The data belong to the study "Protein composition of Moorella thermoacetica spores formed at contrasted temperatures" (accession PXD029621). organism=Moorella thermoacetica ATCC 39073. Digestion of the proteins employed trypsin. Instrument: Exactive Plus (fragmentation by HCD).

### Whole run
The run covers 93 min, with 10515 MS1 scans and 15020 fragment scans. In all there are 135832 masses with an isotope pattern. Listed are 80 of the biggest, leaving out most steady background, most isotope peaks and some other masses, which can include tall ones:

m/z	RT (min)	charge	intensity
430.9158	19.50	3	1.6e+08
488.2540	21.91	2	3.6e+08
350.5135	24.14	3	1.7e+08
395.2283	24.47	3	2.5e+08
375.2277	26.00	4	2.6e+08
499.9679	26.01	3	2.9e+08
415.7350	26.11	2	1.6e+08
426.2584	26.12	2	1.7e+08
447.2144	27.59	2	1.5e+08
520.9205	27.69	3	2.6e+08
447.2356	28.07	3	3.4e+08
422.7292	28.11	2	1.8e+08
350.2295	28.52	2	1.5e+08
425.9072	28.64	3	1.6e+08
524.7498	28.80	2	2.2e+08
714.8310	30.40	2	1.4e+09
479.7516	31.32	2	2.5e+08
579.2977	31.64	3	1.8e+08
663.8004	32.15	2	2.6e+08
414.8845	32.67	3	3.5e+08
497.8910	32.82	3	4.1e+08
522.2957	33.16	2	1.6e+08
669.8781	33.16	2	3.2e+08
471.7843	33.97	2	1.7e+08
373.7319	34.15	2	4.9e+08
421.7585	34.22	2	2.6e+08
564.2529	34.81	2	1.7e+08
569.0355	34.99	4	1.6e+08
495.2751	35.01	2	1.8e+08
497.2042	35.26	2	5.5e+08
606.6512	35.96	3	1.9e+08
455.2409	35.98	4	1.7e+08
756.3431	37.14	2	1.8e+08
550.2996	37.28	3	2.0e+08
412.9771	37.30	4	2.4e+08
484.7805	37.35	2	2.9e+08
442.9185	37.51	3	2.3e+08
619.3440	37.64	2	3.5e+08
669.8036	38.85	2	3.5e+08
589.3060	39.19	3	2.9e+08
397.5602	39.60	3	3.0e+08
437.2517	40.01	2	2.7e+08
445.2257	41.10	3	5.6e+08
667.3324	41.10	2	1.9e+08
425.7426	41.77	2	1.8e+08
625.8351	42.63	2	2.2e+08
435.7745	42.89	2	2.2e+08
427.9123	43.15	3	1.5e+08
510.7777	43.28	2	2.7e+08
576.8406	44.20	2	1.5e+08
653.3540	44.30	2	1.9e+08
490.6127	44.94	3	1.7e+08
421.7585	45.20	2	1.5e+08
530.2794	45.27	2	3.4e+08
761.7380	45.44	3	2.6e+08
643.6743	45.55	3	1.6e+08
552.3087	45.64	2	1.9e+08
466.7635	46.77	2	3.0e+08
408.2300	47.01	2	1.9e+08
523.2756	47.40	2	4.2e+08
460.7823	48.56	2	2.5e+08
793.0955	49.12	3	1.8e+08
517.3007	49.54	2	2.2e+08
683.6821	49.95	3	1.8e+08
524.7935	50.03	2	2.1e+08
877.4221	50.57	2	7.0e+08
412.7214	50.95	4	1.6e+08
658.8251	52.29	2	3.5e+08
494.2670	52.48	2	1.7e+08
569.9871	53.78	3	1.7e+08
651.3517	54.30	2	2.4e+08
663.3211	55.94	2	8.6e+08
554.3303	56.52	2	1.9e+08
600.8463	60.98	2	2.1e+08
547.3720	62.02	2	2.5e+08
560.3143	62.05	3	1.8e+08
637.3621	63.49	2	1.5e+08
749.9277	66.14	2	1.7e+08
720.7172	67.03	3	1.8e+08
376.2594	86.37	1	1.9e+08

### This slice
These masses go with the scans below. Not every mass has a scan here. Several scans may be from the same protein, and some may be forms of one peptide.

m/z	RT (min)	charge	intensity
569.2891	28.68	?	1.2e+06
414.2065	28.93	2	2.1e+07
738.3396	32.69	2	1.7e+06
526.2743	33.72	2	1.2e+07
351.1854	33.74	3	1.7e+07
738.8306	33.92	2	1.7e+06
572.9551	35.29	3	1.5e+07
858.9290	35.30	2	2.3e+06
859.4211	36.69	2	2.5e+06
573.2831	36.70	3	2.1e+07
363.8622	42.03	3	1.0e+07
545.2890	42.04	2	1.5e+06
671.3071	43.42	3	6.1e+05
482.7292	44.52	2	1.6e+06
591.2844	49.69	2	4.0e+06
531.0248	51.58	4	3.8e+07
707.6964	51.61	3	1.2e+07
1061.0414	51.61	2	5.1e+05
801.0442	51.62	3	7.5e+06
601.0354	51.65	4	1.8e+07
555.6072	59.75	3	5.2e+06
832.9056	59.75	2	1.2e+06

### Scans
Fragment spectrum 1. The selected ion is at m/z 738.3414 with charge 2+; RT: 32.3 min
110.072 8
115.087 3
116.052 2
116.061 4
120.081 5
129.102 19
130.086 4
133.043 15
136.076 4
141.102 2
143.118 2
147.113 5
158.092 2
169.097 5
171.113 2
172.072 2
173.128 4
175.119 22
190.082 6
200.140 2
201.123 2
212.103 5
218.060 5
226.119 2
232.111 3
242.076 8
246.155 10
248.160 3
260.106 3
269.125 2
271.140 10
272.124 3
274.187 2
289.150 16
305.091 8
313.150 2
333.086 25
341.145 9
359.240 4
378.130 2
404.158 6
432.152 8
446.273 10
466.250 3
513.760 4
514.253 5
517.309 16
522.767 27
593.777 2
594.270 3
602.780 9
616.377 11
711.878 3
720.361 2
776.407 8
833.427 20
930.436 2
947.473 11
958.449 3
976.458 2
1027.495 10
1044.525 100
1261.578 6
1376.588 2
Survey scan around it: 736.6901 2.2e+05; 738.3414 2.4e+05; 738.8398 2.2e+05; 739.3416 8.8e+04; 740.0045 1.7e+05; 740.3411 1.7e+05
ID: VDGC[Carbamidomethyl]PNGC[Carbamidomethyl]VASIAR
ID confidence: 0.99
Source protein: Dissimilatory sulfite reductase alpha subunit (Moth_1601, Q2RI32)
Assignments:
- 133.043: Imm-C(cam)
- 143.118: internal VA-CO
- 158.092: y1-NH3
- 171.113: internal VA
- 172.072: internal NG
- 173.128: internal SI-CO
- 175.119: y1
- 201.123: internal SI
- 212.103: internal PN
- 218.060: internal GC[Carbamidomethyl]
- 232.111: internal C[Carbamidomethyl]V-CO
- 246.155: y2
- 260.106: internal C[Carbamidomethyl]V
- 269.125: internal PNG
- 272.124: b3
- 333.086: internal DGC[Carbamidomethyl]
- 359.240: y3
- 404.158: a4
- 432.152: b4
- 446.273: y4
- 513.760: y10-H2O 2+
- 514.253: y10-NH3 2+
- 517.309: y5
- 522.767: y10 2+
- 593.777: y11-H2O 2+
- 594.270: y11-NH3 2+
- 602.780: y11 2+
- 616.377: y6
- 776.407: y7
- 833.427: y8
- 947.473: y9
- 1027.495: y10-NH3
- 1044.525: y10
- 1261.578: y12

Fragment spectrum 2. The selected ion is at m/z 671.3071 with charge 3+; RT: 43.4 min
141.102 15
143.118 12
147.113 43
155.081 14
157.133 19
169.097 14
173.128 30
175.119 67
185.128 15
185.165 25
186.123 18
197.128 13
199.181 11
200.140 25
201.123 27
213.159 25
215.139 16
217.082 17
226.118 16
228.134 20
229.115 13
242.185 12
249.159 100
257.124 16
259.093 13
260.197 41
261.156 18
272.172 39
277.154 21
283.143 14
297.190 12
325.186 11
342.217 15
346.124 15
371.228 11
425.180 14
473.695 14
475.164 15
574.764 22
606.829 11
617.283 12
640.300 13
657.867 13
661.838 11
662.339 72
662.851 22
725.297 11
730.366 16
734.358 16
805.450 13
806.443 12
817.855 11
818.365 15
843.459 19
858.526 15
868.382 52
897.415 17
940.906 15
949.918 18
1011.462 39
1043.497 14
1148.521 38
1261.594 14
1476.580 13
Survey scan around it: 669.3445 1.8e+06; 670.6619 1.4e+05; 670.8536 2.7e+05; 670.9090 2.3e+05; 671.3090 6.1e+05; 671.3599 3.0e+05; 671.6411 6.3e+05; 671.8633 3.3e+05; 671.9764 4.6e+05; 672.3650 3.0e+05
ID: IYTDEELHNYSEEELK
ID confidence: 0.99
Source protein: Dissimilatory sulfite reductase alpha subunit (Moth_1601, Q2RI32)
Assignments:
- 147.113: y1
- 242.185: y2-H2O
- 249.159: a2
- 260.197: y2
- 277.154: b2
- 346.124: internal TDE
- 371.228: y3-H2O
- 475.164: internal TDEE
- 574.764: y9 2+
- 734.358: y6
- 817.855: y13 2+
- 868.382: y14 2+
- 897.415: y7
- 940.906: y15-H2O 2+
- 949.918: y15 2+
- 1011.462: y8
- 1148.521: y9
- 1261.594: y10

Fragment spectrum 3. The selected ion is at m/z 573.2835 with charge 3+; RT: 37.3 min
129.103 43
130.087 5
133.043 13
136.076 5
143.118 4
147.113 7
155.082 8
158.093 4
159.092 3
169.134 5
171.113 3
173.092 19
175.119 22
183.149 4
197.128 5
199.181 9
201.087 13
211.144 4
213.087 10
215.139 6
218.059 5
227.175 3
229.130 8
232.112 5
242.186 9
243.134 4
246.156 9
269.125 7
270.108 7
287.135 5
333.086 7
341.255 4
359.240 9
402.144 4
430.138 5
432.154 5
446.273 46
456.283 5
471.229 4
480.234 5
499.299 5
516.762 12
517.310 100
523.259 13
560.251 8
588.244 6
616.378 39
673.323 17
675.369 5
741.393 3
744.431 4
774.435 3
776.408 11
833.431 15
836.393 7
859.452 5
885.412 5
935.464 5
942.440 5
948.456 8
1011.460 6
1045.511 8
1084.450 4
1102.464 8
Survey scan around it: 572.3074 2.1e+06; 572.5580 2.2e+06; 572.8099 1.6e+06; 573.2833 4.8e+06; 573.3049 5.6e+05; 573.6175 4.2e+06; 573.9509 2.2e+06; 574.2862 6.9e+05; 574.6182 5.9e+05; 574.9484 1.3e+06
Compared with scan 1, this peptide measures about 242.16 Da heavier. Shared peaks include scan 1's y1, y2, y3, y4, y5, y6, y7 and y8.
ID: IKVDGC[Carbamidomethyl]PN[Deamidated]GC[Carbamidomethyl]VASIAR
ID confidence: 0.98
Source protein: Dissimilatory sulfite reductase alpha subunit (Moth_1601, Q2RI32)
Assignments:
- 133.043: Imm-C(cam)
- 143.118: internal VA-CO
- 158.093: y1-NH3
- 171.113: internal VA
- 175.119: y1
- 213.087: internal PN[Deamidated]
- 218.059: internal GC[Carbamidomethyl]
- 229.130: y2-NH3
- 242.186: b2
- 246.156: y2
- 270.108: internal PN[Deamidated]G
- 333.086: internal DGC[Carbamidomethyl]
- 341.255: b3
- 359.240: y3
- 430.138: internal DGC[Carbamidomethyl]P
- 432.154: internal VDGC[Carbamidomethyl]
- 446.273: y4
- 456.283: b4
- 499.299: y5-H2O
- 517.310: y5
- 523.259: y10 2+
- 616.378: y6
- 776.408: y7
- 833.431: y8
- 885.412: b8
- 942.440: b9
- 948.456: y9
- 1045.511: y10
- 1084.450: b10-H2O
- 1102.464: b10

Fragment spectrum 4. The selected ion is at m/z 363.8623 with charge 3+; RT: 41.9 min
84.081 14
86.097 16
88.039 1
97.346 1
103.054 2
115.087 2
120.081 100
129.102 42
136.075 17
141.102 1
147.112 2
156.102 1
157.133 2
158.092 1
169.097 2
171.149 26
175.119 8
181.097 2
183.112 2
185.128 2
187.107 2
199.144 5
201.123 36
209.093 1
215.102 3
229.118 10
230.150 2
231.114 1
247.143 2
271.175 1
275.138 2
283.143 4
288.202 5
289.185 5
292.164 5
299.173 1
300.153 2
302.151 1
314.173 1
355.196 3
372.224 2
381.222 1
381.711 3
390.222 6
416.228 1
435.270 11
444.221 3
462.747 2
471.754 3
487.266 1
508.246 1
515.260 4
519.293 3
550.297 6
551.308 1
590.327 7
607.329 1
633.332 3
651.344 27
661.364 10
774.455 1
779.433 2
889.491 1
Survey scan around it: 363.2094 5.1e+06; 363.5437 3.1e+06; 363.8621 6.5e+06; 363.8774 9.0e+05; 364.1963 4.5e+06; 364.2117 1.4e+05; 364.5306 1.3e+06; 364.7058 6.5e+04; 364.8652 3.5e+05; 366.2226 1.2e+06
ID: FYKTDFLR
ID confidence: 0.99
Source protein: Dissimilatory sulfite reductase alpha subunit (Moth_1601, Q2RI32)
Assignments:
- 84.081: Imm-K-NH3
- 86.097: Imm-L/I
- 88.039: Imm-D
- 120.081: Imm-F
- 136.075: Imm-Y
- 158.092: y1-NH3
- 175.119: y1
- 230.150: internal KT
- 271.175: y2-NH3
- 283.143: a2
- 288.202: y2
- 292.164: internal YK
- 381.711: y6-NH3 2+
- 390.222: y6 2+
- 435.270: y3
- 462.747: y7-H2O 2+
- 471.754: y7 2+
- 550.297: y4
- 633.332: y5-H2O
- 651.344: y5
- 779.433: y6

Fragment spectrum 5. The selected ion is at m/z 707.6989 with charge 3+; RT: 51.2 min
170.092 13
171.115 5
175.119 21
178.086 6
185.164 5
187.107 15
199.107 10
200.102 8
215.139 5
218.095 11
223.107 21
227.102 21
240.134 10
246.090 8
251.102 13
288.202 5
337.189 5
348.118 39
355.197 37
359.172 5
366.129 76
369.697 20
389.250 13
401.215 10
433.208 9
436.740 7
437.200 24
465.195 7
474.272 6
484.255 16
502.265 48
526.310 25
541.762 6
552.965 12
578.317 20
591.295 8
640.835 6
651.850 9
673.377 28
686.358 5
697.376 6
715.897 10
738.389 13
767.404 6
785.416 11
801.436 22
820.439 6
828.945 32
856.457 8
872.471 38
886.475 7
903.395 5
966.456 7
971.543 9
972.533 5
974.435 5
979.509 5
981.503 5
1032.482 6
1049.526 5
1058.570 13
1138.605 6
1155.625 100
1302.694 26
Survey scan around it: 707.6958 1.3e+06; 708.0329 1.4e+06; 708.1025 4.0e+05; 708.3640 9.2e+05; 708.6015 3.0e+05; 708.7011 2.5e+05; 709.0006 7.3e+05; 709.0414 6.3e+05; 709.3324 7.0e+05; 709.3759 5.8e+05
ID: YSDVPEKFPSVAQFHTLR
ID confidence: 0.99
Source protein: Dissimilatory sulfite reductase alpha subunit (Moth_1601, Q2RI32)
Assignments:
- 175.119: y1
- 187.107: internal SV
- 199.107: internal PE-CO
- 200.102: internal AQ
- 215.139: internal TL
- 223.107: a2
- 227.102: internal PE
- 251.102: b2
- 288.202: y2
- 337.189: y5 2+
- 348.118: b3-H2O
- 355.197: internal PEK
- 366.129: b3
- 389.250: y3
- 436.740: y7 2+
- 437.200: a4
- 465.195: b4
- 502.265: internal PEKF
- 526.310: y4
- 578.317: y10 2+
- 651.850: y11 2+
- 673.377: y5
- 715.897: y12 2+
- 801.436: y6
- 820.439: y14-NH3 2+
- 828.945: y14 2+
- 872.471: y7
- 966.456: b8
- 971.543: y8
- 979.509: y17 2+
- 1058.570: y9
- 1138.605: y10-NH3
- 1155.625: y10
- 1302.694: y11

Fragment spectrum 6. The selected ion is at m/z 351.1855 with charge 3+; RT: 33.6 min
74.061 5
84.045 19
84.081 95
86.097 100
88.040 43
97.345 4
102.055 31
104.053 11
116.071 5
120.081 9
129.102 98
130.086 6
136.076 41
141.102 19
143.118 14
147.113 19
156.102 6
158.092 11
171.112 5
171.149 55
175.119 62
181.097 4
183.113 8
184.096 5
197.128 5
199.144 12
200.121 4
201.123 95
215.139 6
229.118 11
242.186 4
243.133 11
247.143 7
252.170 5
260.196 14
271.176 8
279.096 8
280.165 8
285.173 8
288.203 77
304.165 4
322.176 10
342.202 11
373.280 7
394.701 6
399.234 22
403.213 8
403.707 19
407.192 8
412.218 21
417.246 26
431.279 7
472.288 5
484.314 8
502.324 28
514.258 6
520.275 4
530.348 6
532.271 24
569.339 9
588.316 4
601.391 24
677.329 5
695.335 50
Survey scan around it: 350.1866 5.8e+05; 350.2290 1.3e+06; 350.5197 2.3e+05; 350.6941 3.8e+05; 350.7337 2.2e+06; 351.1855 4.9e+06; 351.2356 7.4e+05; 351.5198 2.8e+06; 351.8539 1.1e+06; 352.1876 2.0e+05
ID: DLKYDELR
ID confidence: 0.99
Source protein: Dissimilatory sulfite reductase alpha subunit (Moth_1601, Q2RI32)
Assignments:
- 84.045: Imm-E-H2O
- 84.081: Imm-K-NH3
- 86.097: Imm-L/I
- 88.040: a1
- 102.055: Imm-E
- 136.076: Imm-Y
- 158.092: y1-NH3
- 175.119: y1
- 200.121: y3-H2O 2+
- 201.123: a2
- 215.139: internal EL-CO
- 229.118: b2
- 242.186: internal LK
- 243.133: internal EL
- 271.176: y2-NH3
- 279.096: internal YD
- 288.203: y2
- 399.234: y3-H2O
- 403.213: y6-H2O 2+
- 403.707: y6-NH3 2+
- 407.192: internal KYD
- 412.218: y6 2+
- 417.246: y3
- 514.258: y4-H2O
- 520.275: b4
- 532.271: y4
- 677.329: y5-H2O
- 695.335: y5

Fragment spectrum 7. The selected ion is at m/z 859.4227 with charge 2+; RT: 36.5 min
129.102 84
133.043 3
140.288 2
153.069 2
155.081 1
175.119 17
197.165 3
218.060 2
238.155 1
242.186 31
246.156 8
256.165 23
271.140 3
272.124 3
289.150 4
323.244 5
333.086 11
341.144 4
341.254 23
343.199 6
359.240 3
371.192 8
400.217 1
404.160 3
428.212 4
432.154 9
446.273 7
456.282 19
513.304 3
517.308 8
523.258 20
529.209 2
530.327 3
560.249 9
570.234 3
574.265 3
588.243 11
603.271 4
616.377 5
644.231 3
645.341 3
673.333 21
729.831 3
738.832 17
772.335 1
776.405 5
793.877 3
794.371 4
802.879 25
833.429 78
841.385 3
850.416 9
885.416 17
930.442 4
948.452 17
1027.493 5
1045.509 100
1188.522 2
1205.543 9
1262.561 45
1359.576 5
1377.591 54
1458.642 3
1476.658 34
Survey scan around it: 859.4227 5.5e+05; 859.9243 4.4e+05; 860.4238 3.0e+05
The same neutral mass as scan 3, at another charge. Recurring here: scan 3's y4, y5, y6, y7, y8, y9, y10 and y10 2+.
ID: IKVDGC[Carbamidomethyl]PN[Deamidated]GC[Carbamidomethyl]VASIAR
ID confidence: 0.99
Source protein: Dissimilatory sulfite reductase alpha subunit (Moth_1601, Q2RI32)
Assignments:
- 133.043: Imm-C(cam)
- 175.119: y1
- 218.060: internal GC[Carbamidomethyl]
- 242.186: b2
- 246.156: y2
- 272.124: internal VDG
- 323.244: b3-H2O
- 333.086: internal DGC[Carbamidomethyl]
- 341.254: b3
- 343.199: internal KVD
- 359.240: y3
- 400.217: internal KVDG
- 432.154: internal VDGC[Carbamidomethyl]
- 446.273: y4
- 456.282: b4
- 513.304: b5
- 517.308: y5
- 523.258: y10 2+
- 529.209: internal PN[Deamidated]GC[Carbamidomethyl]V
- 603.271: y11 2+
- 616.377: y6
- 645.341: a6
- 673.333: b6
- 729.831: y14-H2O 2+
- 738.832: y14 2+
- 776.405: y7
- 793.877: y15-H2O 2+
- 794.371: y15-NH3 2+
- 802.879: y15 2+
- 833.429: y8
- 850.416: precursor-H2O 2+
- 885.416: b8
- 930.442: y9-H2O
- 948.452: y9
- 1027.493: y10-H2O
- 1045.509: y10
- 1188.522: y11-NH3
- 1205.543: y11
- 1262.561: y12
- 1359.576: y13-H2O
- 1377.591: y13
- 1458.642: y14-H2O
- 1476.658: y14

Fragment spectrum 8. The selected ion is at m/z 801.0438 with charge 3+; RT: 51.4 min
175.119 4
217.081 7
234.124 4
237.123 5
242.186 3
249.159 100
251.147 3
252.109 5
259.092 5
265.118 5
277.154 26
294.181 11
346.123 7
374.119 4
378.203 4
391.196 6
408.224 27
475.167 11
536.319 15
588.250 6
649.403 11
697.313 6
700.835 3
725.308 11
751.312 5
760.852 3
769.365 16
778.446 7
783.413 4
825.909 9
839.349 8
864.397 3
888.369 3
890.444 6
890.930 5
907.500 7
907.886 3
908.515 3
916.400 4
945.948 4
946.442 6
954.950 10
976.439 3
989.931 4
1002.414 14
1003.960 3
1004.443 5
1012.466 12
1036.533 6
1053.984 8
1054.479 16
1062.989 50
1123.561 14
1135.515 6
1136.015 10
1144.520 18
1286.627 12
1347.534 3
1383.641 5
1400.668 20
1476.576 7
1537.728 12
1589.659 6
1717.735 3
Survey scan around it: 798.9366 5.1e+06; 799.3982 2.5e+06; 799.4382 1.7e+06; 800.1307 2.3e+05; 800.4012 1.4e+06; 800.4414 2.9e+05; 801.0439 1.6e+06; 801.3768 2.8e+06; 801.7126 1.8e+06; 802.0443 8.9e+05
Against scan 2, the neutral mass is about 389.21 Da heavier. The peaks in common include scan 2's b2. Moved by the same mass: scan 2's y1 to 536.319 (y4 here), y2 to 649.403 (y5 here), y6 to 1123.561 (y9 here), y7 to 1286.627 (y10 here), y8 to 1400.668 (y11 here).
ID: IYTDEELHNYSEEELKNFK
ID confidence: 0.99
Source protein: Dissimilatory sulfite reductase alpha subunit (Moth_1601, Q2RI32)
Assignments:
- 217.081: internal TD
- 237.123: internal YT-CO
- 242.186: internal LK
- 249.159: a2
- 252.109: internal HN
- 259.092: internal EE
- 265.118: internal YT
- 277.154: b2
- 294.181: y2
- 346.123: internal TDE
- 374.119: internal DEE
- 378.203: b3
- 391.196: y3-NH3
- 408.224: y3
- 475.167: internal TDEE
- 536.319: y4
- 649.403: y5
- 700.835: y11 2+
- 751.312: b6
- 760.852: y12-NH3 2+
- 769.365: y12 2+
- 778.446: y6
- 825.909: y13 2+
- 864.397: b7
- 945.948: y15-H2O 2+
- 946.442: y15-NH3 2+
- 954.950: y15 2+
- 1003.960: y16-NH3 2+
- 1012.466: y16 2+
- 1036.533: y8
- 1053.984: y17-H2O 2+
- 1054.479: b17 2+
- 1062.989: y17 2+
- 1123.561: y9
- 1135.515: y18-H2O 2+
- 1136.015: y18-NH3 2+
- 1144.520: y18 2+
- 1286.627: y10
- 1383.641: y11-NH3
- 1400.668: y11
- 1537.728: y12

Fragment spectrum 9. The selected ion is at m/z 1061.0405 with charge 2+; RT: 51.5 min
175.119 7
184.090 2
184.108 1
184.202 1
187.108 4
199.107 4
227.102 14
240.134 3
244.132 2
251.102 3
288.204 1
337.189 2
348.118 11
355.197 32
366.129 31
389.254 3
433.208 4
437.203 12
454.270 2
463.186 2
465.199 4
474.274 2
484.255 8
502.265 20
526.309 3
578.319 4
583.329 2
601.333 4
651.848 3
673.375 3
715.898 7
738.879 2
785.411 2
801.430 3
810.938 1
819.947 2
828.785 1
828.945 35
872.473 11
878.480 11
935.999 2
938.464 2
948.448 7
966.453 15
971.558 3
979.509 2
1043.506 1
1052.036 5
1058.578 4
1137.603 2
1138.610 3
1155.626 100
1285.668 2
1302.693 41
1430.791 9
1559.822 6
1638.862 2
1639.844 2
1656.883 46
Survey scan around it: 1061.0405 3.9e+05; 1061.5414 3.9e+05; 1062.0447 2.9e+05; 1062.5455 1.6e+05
The same neutral mass as scan 5, in a different charge state and at about the same time. Shared peaks include that scan's y9, y10, y10 2+, y11, y11 2+, y12 2+, y14 2+ and y17 2+.
ID: YSDVPEKFPSVAQFHTLR
ID confidence: 0.99
Source protein: Dissimilatory sulfite reductase alpha subunit (Moth_1601, Q2RI32)
Assignments:
- 175.119: y1
- 187.108: internal SV
- 199.107: internal PE-CO
- 227.102: internal PE
- 251.102: b2
- 288.204: y2
- 337.189: internal PEK-H2O
- 348.118: b3-H2O
- 355.197: internal PEK
- 366.129: b3
- 389.254: y3
- 437.203: a4
- 465.199: b4
- 502.265: internal PEKF
- 526.309: y4
- 578.319: y10 2+
- 651.848: y11 2+
- 673.375: y5
- 715.898: y12 2+
- 801.430: y6
- 819.947: y14-H2O 2+
- 828.945: y14 2+
- 872.473: y7
- 878.480: y15 2+
- 935.999: y16 2+
- 938.464: a8
- 948.448: b8-H2O
- 966.453: b8
- 979.509: y17 2+
- 1052.036: precursor-H2O 2+
- 1058.578: y9
- 1137.603: y10-H2O
- 1138.610: y10-NH3
- 1155.626: y10
- 1285.668: y11-NH3
- 1302.693: y11
- 1430.791: y12
- 1559.822: y13
- 1638.862: y14-H2O
- 1639.844: y14-NH3
- 1656.883: y14

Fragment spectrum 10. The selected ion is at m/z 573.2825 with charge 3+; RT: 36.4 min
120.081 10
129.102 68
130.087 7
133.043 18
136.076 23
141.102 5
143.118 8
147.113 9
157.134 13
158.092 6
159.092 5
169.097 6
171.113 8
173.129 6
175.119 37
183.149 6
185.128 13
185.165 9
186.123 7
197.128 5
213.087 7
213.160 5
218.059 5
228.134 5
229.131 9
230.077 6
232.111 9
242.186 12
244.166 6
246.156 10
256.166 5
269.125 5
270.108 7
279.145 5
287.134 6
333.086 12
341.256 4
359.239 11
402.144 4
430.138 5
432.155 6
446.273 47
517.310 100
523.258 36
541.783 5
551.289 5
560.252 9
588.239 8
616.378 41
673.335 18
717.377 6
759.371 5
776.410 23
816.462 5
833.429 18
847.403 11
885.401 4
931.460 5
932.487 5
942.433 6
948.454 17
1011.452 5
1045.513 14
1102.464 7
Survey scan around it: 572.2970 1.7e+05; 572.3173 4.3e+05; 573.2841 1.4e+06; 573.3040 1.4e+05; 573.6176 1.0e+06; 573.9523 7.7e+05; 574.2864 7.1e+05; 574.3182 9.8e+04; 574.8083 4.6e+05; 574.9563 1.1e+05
Same precursor as scan 3. Recurring here: scan 3's y4, y5, y6, y7, y8, y9, y10 and y10 2+.
ID: IKVDGC[Carbamidomethyl]PN[Deamidated]GC[Carbamidomethyl]VASIAR
ID confidence: 0.98
Source protein: Dissimilatory sulfite reductase alpha subunit (Moth_1601, Q2RI32)
Assignments:
- 133.043: Imm-C(cam)
- 143.118: internal VA-CO
- 157.134: internal IA-CO
- 158.092: y1-NH3
- 171.113: internal VA
- 175.119: y1
- 185.128: internal IA
- 213.087: internal PN[Deamidated]
- 218.059: internal GC[Carbamidomethyl]
- 229.131: y2-NH3
- 242.186: b2
- 246.156: y2
- 270.108: internal PN[Deamidated]G
- 333.086: internal DGC[Carbamidomethyl]
- 341.256: b3
- 359.239: y3
- 430.138: internal DGC[Carbamidomethyl]P
- 432.155: internal VDGC[Carbamidomethyl]
- 446.273: y4
- 517.310: y5
- 523.258: y10 2+
- 616.378: y6
- 673.335: b6
- 776.410: y7
- 833.429: y8
- 942.433: b9
- 948.454: y9
- 1045.513: y10
- 1102.464: b10

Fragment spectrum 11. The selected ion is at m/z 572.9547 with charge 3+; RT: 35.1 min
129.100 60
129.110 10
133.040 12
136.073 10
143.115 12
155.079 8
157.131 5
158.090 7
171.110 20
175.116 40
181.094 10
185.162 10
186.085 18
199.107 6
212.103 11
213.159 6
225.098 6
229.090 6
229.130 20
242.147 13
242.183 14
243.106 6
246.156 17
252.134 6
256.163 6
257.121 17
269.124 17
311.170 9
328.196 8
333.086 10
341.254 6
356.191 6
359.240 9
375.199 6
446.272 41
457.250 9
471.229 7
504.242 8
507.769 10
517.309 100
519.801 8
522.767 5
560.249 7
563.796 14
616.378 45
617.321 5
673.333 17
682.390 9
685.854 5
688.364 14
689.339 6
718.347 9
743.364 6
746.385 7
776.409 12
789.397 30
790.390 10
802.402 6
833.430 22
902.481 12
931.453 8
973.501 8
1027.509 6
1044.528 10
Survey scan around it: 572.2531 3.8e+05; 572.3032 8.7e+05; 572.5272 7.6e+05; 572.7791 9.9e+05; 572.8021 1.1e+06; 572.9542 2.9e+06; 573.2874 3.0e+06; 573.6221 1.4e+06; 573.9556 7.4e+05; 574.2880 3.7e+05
Compared with scan 10, this peptide measures about 0.98 Da lighter. Shared peaks include that scan's y1, y2, y3, y4, y5, y6, y7 and y8. Shifted by that mass, divided by the ion's charge: scan 10's y10 to 1044.528, y10 2+ to 522.767.
ID: IKVDGC[Carbamidomethyl]PNGC[Carbamidomethyl]VASIAR
ID confidence: 0.99
Source protein: Dissimilatory sulfite reductase alpha subunit (Moth_1601, Q2RI32)
Assignments:
- 175.116: y1
- 212.103: internal PN
- 229.130: y2-NH3
- 242.183: b2
- 246.156: y2
- 269.124: internal PNG
- 333.086: internal DGC[Carbamidomethyl]
- 341.254: b3
- 359.240: y3
- 446.272: y4
- 471.229: b9 2+
- 517.309: y5
- 522.767: y10 2+
- 616.378: y6
- 673.333: b6
- 776.409: y7
- 833.430: y8
- 1027.509: y10-NH3
- 1044.528: y10

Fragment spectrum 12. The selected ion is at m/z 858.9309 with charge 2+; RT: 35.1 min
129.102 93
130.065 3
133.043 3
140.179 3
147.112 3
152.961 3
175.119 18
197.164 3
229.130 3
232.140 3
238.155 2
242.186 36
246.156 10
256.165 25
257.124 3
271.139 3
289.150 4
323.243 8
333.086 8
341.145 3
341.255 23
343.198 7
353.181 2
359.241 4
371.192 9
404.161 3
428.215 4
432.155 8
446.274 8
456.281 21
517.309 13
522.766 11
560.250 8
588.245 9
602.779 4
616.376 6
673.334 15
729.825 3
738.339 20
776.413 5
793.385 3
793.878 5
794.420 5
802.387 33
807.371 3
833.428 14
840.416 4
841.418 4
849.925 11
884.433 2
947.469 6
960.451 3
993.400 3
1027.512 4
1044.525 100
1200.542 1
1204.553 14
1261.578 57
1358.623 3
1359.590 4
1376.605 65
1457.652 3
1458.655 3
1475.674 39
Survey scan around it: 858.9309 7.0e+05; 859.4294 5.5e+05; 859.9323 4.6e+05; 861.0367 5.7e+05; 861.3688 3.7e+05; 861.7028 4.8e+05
The same neutral mass as scan 11, in a different charge state and at about the same time. Shared peaks include scan 11's y3, y4, y5, y6, y7, y8, y10 and y10 2+.
ID: IKVDGC[Carbamidomethyl]PNGC[Carbamidomethyl]VASIAR
ID confidence: 0.99
Source protein: Dissimilatory sulfite reductase alpha subunit (Moth_1601, Q2RI32)
Assignments:
- 133.043: Imm-C(cam)
- 175.119: y1
- 229.130: y2-NH3
- 242.186: b2
- 246.156: y2
- 323.243: b3-H2O
- 333.086: internal DGC[Carbamidomethyl]
- 341.255: b3
- 343.198: internal KVD
- 359.241: y3
- 432.155: internal VDGC[Carbamidomethyl]
- 446.274: y4
- 456.281: b4
- 517.309: y5
- 522.766: y10 2+
- 602.779: y11 2+
- 616.376: y6
- 673.334: b6
- 729.825: y14-NH3 2+
- 738.339: y14 2+
- 776.413: y7
- 793.385: y15-H2O 2+
- 793.878: y15-NH3 2+
- 802.387: y15 2+
- 833.428: y8
- 849.925: precursor-H2O 2+
- 884.433: b8
- 947.469: y9
- 1044.525: y10
- 1200.542: b11
- 1204.553: y11
- 1261.578: y12
- 1358.623: b13
- 1359.590: y13-NH3
- 1376.605: y13
- 1457.652: y14-H2O
- 1458.655: y14-NH3
- 1475.674: y14

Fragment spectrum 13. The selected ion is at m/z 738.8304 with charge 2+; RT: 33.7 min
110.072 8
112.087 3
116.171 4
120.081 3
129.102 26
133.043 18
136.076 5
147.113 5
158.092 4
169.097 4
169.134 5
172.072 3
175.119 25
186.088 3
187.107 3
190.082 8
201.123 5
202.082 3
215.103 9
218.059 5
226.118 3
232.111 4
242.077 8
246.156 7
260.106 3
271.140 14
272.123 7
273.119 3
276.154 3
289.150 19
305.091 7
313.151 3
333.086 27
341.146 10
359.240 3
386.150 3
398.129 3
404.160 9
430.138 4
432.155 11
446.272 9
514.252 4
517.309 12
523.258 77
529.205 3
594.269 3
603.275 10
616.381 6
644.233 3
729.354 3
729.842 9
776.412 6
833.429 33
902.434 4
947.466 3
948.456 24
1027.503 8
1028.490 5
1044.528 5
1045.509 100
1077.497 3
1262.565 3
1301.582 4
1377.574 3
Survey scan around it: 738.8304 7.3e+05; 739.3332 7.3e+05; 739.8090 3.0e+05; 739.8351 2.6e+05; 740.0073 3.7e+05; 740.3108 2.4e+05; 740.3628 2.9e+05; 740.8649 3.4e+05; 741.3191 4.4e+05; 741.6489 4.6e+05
Against scan 1, this peptide measures about 0.98 Da heavier. Shared peaks include scan 1's y1, y2, y3, y4, y5, y6, y7 and y8. Shifted by that mass, divided by the ion's charge: that scan's y9 to 948.456, y10 to 1045.509, y10 2+ to 523.258, y11 2+ to 603.275, y12 to 1262.565.
ID: VDGC[Carbamidomethyl]PN[Deamidated]GC[Carbamidomethyl]VASIAR
ID confidence: 0.99
Source protein: Dissimilatory sulfite reductase alpha subunit (Moth_1601, Q2RI32)
Assignments:
- 112.087: Imm-R-NH3
- 133.043: Imm-C(cam)
- 158.092: y1-NH3
- 175.119: y1
- 187.107: a2
- 201.123: internal SI
- 215.103: b2
- 218.059: internal GC[Carbamidomethyl]
- 232.111: internal C[Carbamidomethyl]V-CO
- 246.156: y2
- 260.106: internal C[Carbamidomethyl]V
- 272.123: b3
- 333.086: internal DGC[Carbamidomethyl]
- 359.240: y3
- 404.160: a4
- 430.138: internal DGC[Carbamidomethyl]P
- 432.155: b4
- 446.272: y4
- 514.252: y10-H2O 2+
- 517.309: y5
- 523.258: y10 2+
- 529.205: b5
- 594.269: y11-H2O 2+
- 603.275: y11 2+
- 616.381: y6
- 644.233: b6
- 776.412: y7
- 833.429: y8
- 948.456: y9
- 1027.503: y10-H2O
- 1028.490: y10-NH3
- 1045.509: y10
- 1262.565: y12

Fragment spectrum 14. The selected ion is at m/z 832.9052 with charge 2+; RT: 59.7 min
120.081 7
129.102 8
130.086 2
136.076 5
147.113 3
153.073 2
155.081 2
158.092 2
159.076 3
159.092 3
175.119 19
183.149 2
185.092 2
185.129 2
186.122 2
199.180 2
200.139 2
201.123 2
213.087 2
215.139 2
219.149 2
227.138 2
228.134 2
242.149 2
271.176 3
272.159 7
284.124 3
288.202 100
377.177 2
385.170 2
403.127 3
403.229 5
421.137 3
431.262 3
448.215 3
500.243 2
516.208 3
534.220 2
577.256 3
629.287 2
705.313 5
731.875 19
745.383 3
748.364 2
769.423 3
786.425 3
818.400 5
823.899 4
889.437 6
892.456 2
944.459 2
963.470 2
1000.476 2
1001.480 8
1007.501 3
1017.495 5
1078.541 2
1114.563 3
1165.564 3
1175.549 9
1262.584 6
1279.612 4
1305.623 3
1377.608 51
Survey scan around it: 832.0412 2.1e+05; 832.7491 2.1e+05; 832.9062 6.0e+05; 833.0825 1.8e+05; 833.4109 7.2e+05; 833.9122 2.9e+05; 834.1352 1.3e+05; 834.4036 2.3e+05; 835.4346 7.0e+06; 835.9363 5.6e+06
ID: SDMSLIGTWRDDIR
ID confidence: 0.90
Source protein: Dissimilatory sulfite reductase alpha subunit (Moth_1601, Q2RI32)
Assignments:
- 158.092: y1-NH3
- 159.076: internal GT
- 159.092: Imm-W
- 175.119: y1
- 201.123: internal SL
- 271.176: y2-NH3
- 272.159: internal IGT
- 288.202: y2
- 403.127: b4-H2O
- 403.229: y3
- 421.137: b4
- 500.243: y4-H2O
- 516.208: b5-H2O
- 534.220: b5
- 731.875: y12 2+
- 823.899: precursor-H2O 2+
- 944.459: y7-NH3
- 1001.480: y8-NH3
- 1114.563: y9-NH3
- 1262.584: b11
- 1377.608: b12

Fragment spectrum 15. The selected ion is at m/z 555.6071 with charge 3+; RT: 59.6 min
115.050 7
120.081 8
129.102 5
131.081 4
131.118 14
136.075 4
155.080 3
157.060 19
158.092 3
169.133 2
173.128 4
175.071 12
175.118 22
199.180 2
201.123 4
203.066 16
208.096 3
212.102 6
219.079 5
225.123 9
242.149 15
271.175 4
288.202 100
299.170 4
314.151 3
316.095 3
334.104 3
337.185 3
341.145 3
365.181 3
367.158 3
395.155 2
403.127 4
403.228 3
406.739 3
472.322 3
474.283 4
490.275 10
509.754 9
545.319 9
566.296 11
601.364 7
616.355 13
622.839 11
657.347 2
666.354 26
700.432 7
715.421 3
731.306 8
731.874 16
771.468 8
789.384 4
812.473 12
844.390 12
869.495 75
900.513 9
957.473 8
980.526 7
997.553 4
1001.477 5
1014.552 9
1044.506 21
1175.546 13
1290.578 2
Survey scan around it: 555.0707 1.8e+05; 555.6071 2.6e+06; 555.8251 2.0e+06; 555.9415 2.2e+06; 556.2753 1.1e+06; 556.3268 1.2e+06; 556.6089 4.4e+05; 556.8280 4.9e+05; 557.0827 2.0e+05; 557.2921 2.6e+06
The same neutral mass as scan 14, in a different charge state and at about the same time. Recurring here: that scan's y1, y2, y3 and y12 2+.
ID: SDMSLIGTWRDDIR
ID confidence: 0.99
Source protein: Dissimilatory sulfite reductase alpha subunit (Moth_1601, Q2RI32)
Assignments:
- 158.092: y1-NH3
- 175.071: a2
- 175.118: y1
- 203.066: b2
- 271.175: y2-NH3
- 288.202: y2
- 316.095: b3-H2O
- 334.104: b3
- 403.127: b4-H2O
- 403.228: y3
- 509.754: y8 2+
- 566.296: y9 2+
- 622.839: y10 2+
- 657.347: y11-H2O 2+
- 666.354: y11 2+
- 731.874: y12 2+
- 789.384: y13 2+
- 1001.477: y8-NH3

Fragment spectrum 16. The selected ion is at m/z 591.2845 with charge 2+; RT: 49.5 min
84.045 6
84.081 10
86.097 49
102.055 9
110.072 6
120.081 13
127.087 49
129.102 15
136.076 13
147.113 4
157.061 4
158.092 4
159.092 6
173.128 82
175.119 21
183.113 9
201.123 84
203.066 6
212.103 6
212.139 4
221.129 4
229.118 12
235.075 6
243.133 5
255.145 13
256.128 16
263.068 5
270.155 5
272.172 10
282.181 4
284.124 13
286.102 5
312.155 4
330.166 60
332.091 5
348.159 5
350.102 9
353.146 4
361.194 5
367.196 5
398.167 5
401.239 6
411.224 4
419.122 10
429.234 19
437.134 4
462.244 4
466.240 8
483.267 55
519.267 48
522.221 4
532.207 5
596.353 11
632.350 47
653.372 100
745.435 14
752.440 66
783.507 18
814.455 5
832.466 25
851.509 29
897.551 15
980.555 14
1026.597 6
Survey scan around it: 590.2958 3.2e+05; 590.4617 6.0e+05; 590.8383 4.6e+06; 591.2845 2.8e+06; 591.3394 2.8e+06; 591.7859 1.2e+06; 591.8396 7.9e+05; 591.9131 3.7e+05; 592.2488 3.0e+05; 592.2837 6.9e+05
ID: SDM[Oxidation]SLIGTWR
ID confidence: 0.99
Source protein: Dissimilatory sulfite reductase alpha subunit (Moth_1601, Q2RI32)
Assignments:
- 86.097: Imm-L/I
- 158.092: y1-NH3
- 159.092: Imm-W
- 175.119: y1
- 203.066: b2
- 286.102: b3-CH4SO
- 332.091: b3-H2O
- 348.159: internal M[Oxidation]SL
- 350.102: b3
- 361.194: y2
- 419.122: b4-H2O
- 437.134: b4
- 462.244: y3
- 519.267: y4
- 532.207: b5-H2O
- 632.350: y5
- 745.435: y6
- 814.455: y7-H2O
- 832.466: y7
Likely also present: SLEVVGLPNPR, 2+, precursor 590.84. Ions: b2 201.123, y2 272.172, b3 330.166, b4 429.234, y4 483.267, y5 596.353, y6 653.372, y7 752.440, y8 851.509, y9 980.555

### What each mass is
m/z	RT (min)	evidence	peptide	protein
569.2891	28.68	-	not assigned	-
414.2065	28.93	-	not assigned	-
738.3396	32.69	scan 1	VDGC[Carbamidomethyl]PNGC[Carbamidomethyl]VASIAR	Dissimilatory sulfite reductase alpha subunit (Q2RI32)
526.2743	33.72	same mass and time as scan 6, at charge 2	DLKYDELR	Dissimilatory sulfite reductase alpha subunit (Q2RI32)
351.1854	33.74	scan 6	DLKYDELR	Dissimilatory sulfite reductase alpha subunit (Q2RI32)
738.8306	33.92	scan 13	VDGC[Carbamidomethyl]PN[Deamidated]GC[Carbamidomethyl]VASIAR	Dissimilatory sulfite reductase alpha subunit (Q2RI32)
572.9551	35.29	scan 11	IKVDGC[Carbamidomethyl]PNGC[Carbamidomethyl]VASIAR	Dissimilatory sulfite reductase alpha subunit (Q2RI32)
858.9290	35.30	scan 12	IKVDGC[Carbamidomethyl]PNGC[Carbamidomethyl]VASIAR	Dissimilatory sulfite reductase alpha subunit (Q2RI32)
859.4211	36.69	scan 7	IKVDGC[Carbamidomethyl]PN[Deamidated]GC[Carbamidomethyl]VASIAR	Dissimilatory sulfite reductase alpha subunit (Q2RI32)
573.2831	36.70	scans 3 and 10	IKVDGC[Carbamidomethyl]PN[Deamidated]GC[Carbamidomethyl]VASIAR	Dissimilatory sulfite reductase alpha subunit (Q2RI32)
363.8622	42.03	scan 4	FYKTDFLR	Dissimilatory sulfite reductase alpha subunit (Q2RI32)
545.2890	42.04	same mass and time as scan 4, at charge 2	FYKTDFLR	Dissimilatory sulfite reductase alpha subunit (Q2RI32)
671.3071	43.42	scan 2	IYTDEELHNYSEEELK	Dissimilatory sulfite reductase alpha subunit (Q2RI32)
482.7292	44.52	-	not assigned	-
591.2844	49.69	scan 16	SDM[Oxidation]SLIGTWR	Dissimilatory sulfite reductase alpha subunit (Q2RI32)
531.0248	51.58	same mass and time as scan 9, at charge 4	YSDVPEKFPSVAQFHTLR	Dissimilatory sulfite reductase alpha subunit (Q2RI32)
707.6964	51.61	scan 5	YSDVPEKFPSVAQFHTLR	Dissimilatory sulfite reductase alpha subunit (Q2RI32)
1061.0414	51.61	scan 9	YSDVPEKFPSVAQFHTLR	Dissimilatory sulfite reductase alpha subunit (Q2RI32)
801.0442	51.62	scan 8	IYTDEELHNYSEEELKNFK	Dissimilatory sulfite reductase alpha subunit (Q2RI32)
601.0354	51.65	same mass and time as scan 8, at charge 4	IYTDEELHNYSEEELKNFK	Dissimilatory sulfite reductase alpha subunit (Q2RI32)
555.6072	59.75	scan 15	SDMSLIGTWRDDIR	Dissimilatory sulfite reductase alpha subunit (Q2RI32)
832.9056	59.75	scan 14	SDMSLIGTWRDDIR	Dissimilatory sulfite reductase alpha subunit (Q2RI32)

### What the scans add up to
- Scans 1, 2, 3, 4, 5, 6, 7, 8, 9, 10, 11, 12, 13, 14, 15 and 16: 9 peptides of Dissimilatory sulfite reductase alpha subunit (Moth_1601, Q2RI32). These scans cover residues 11-37, 119-136, 144-151 and 251-280 of its 472 residues.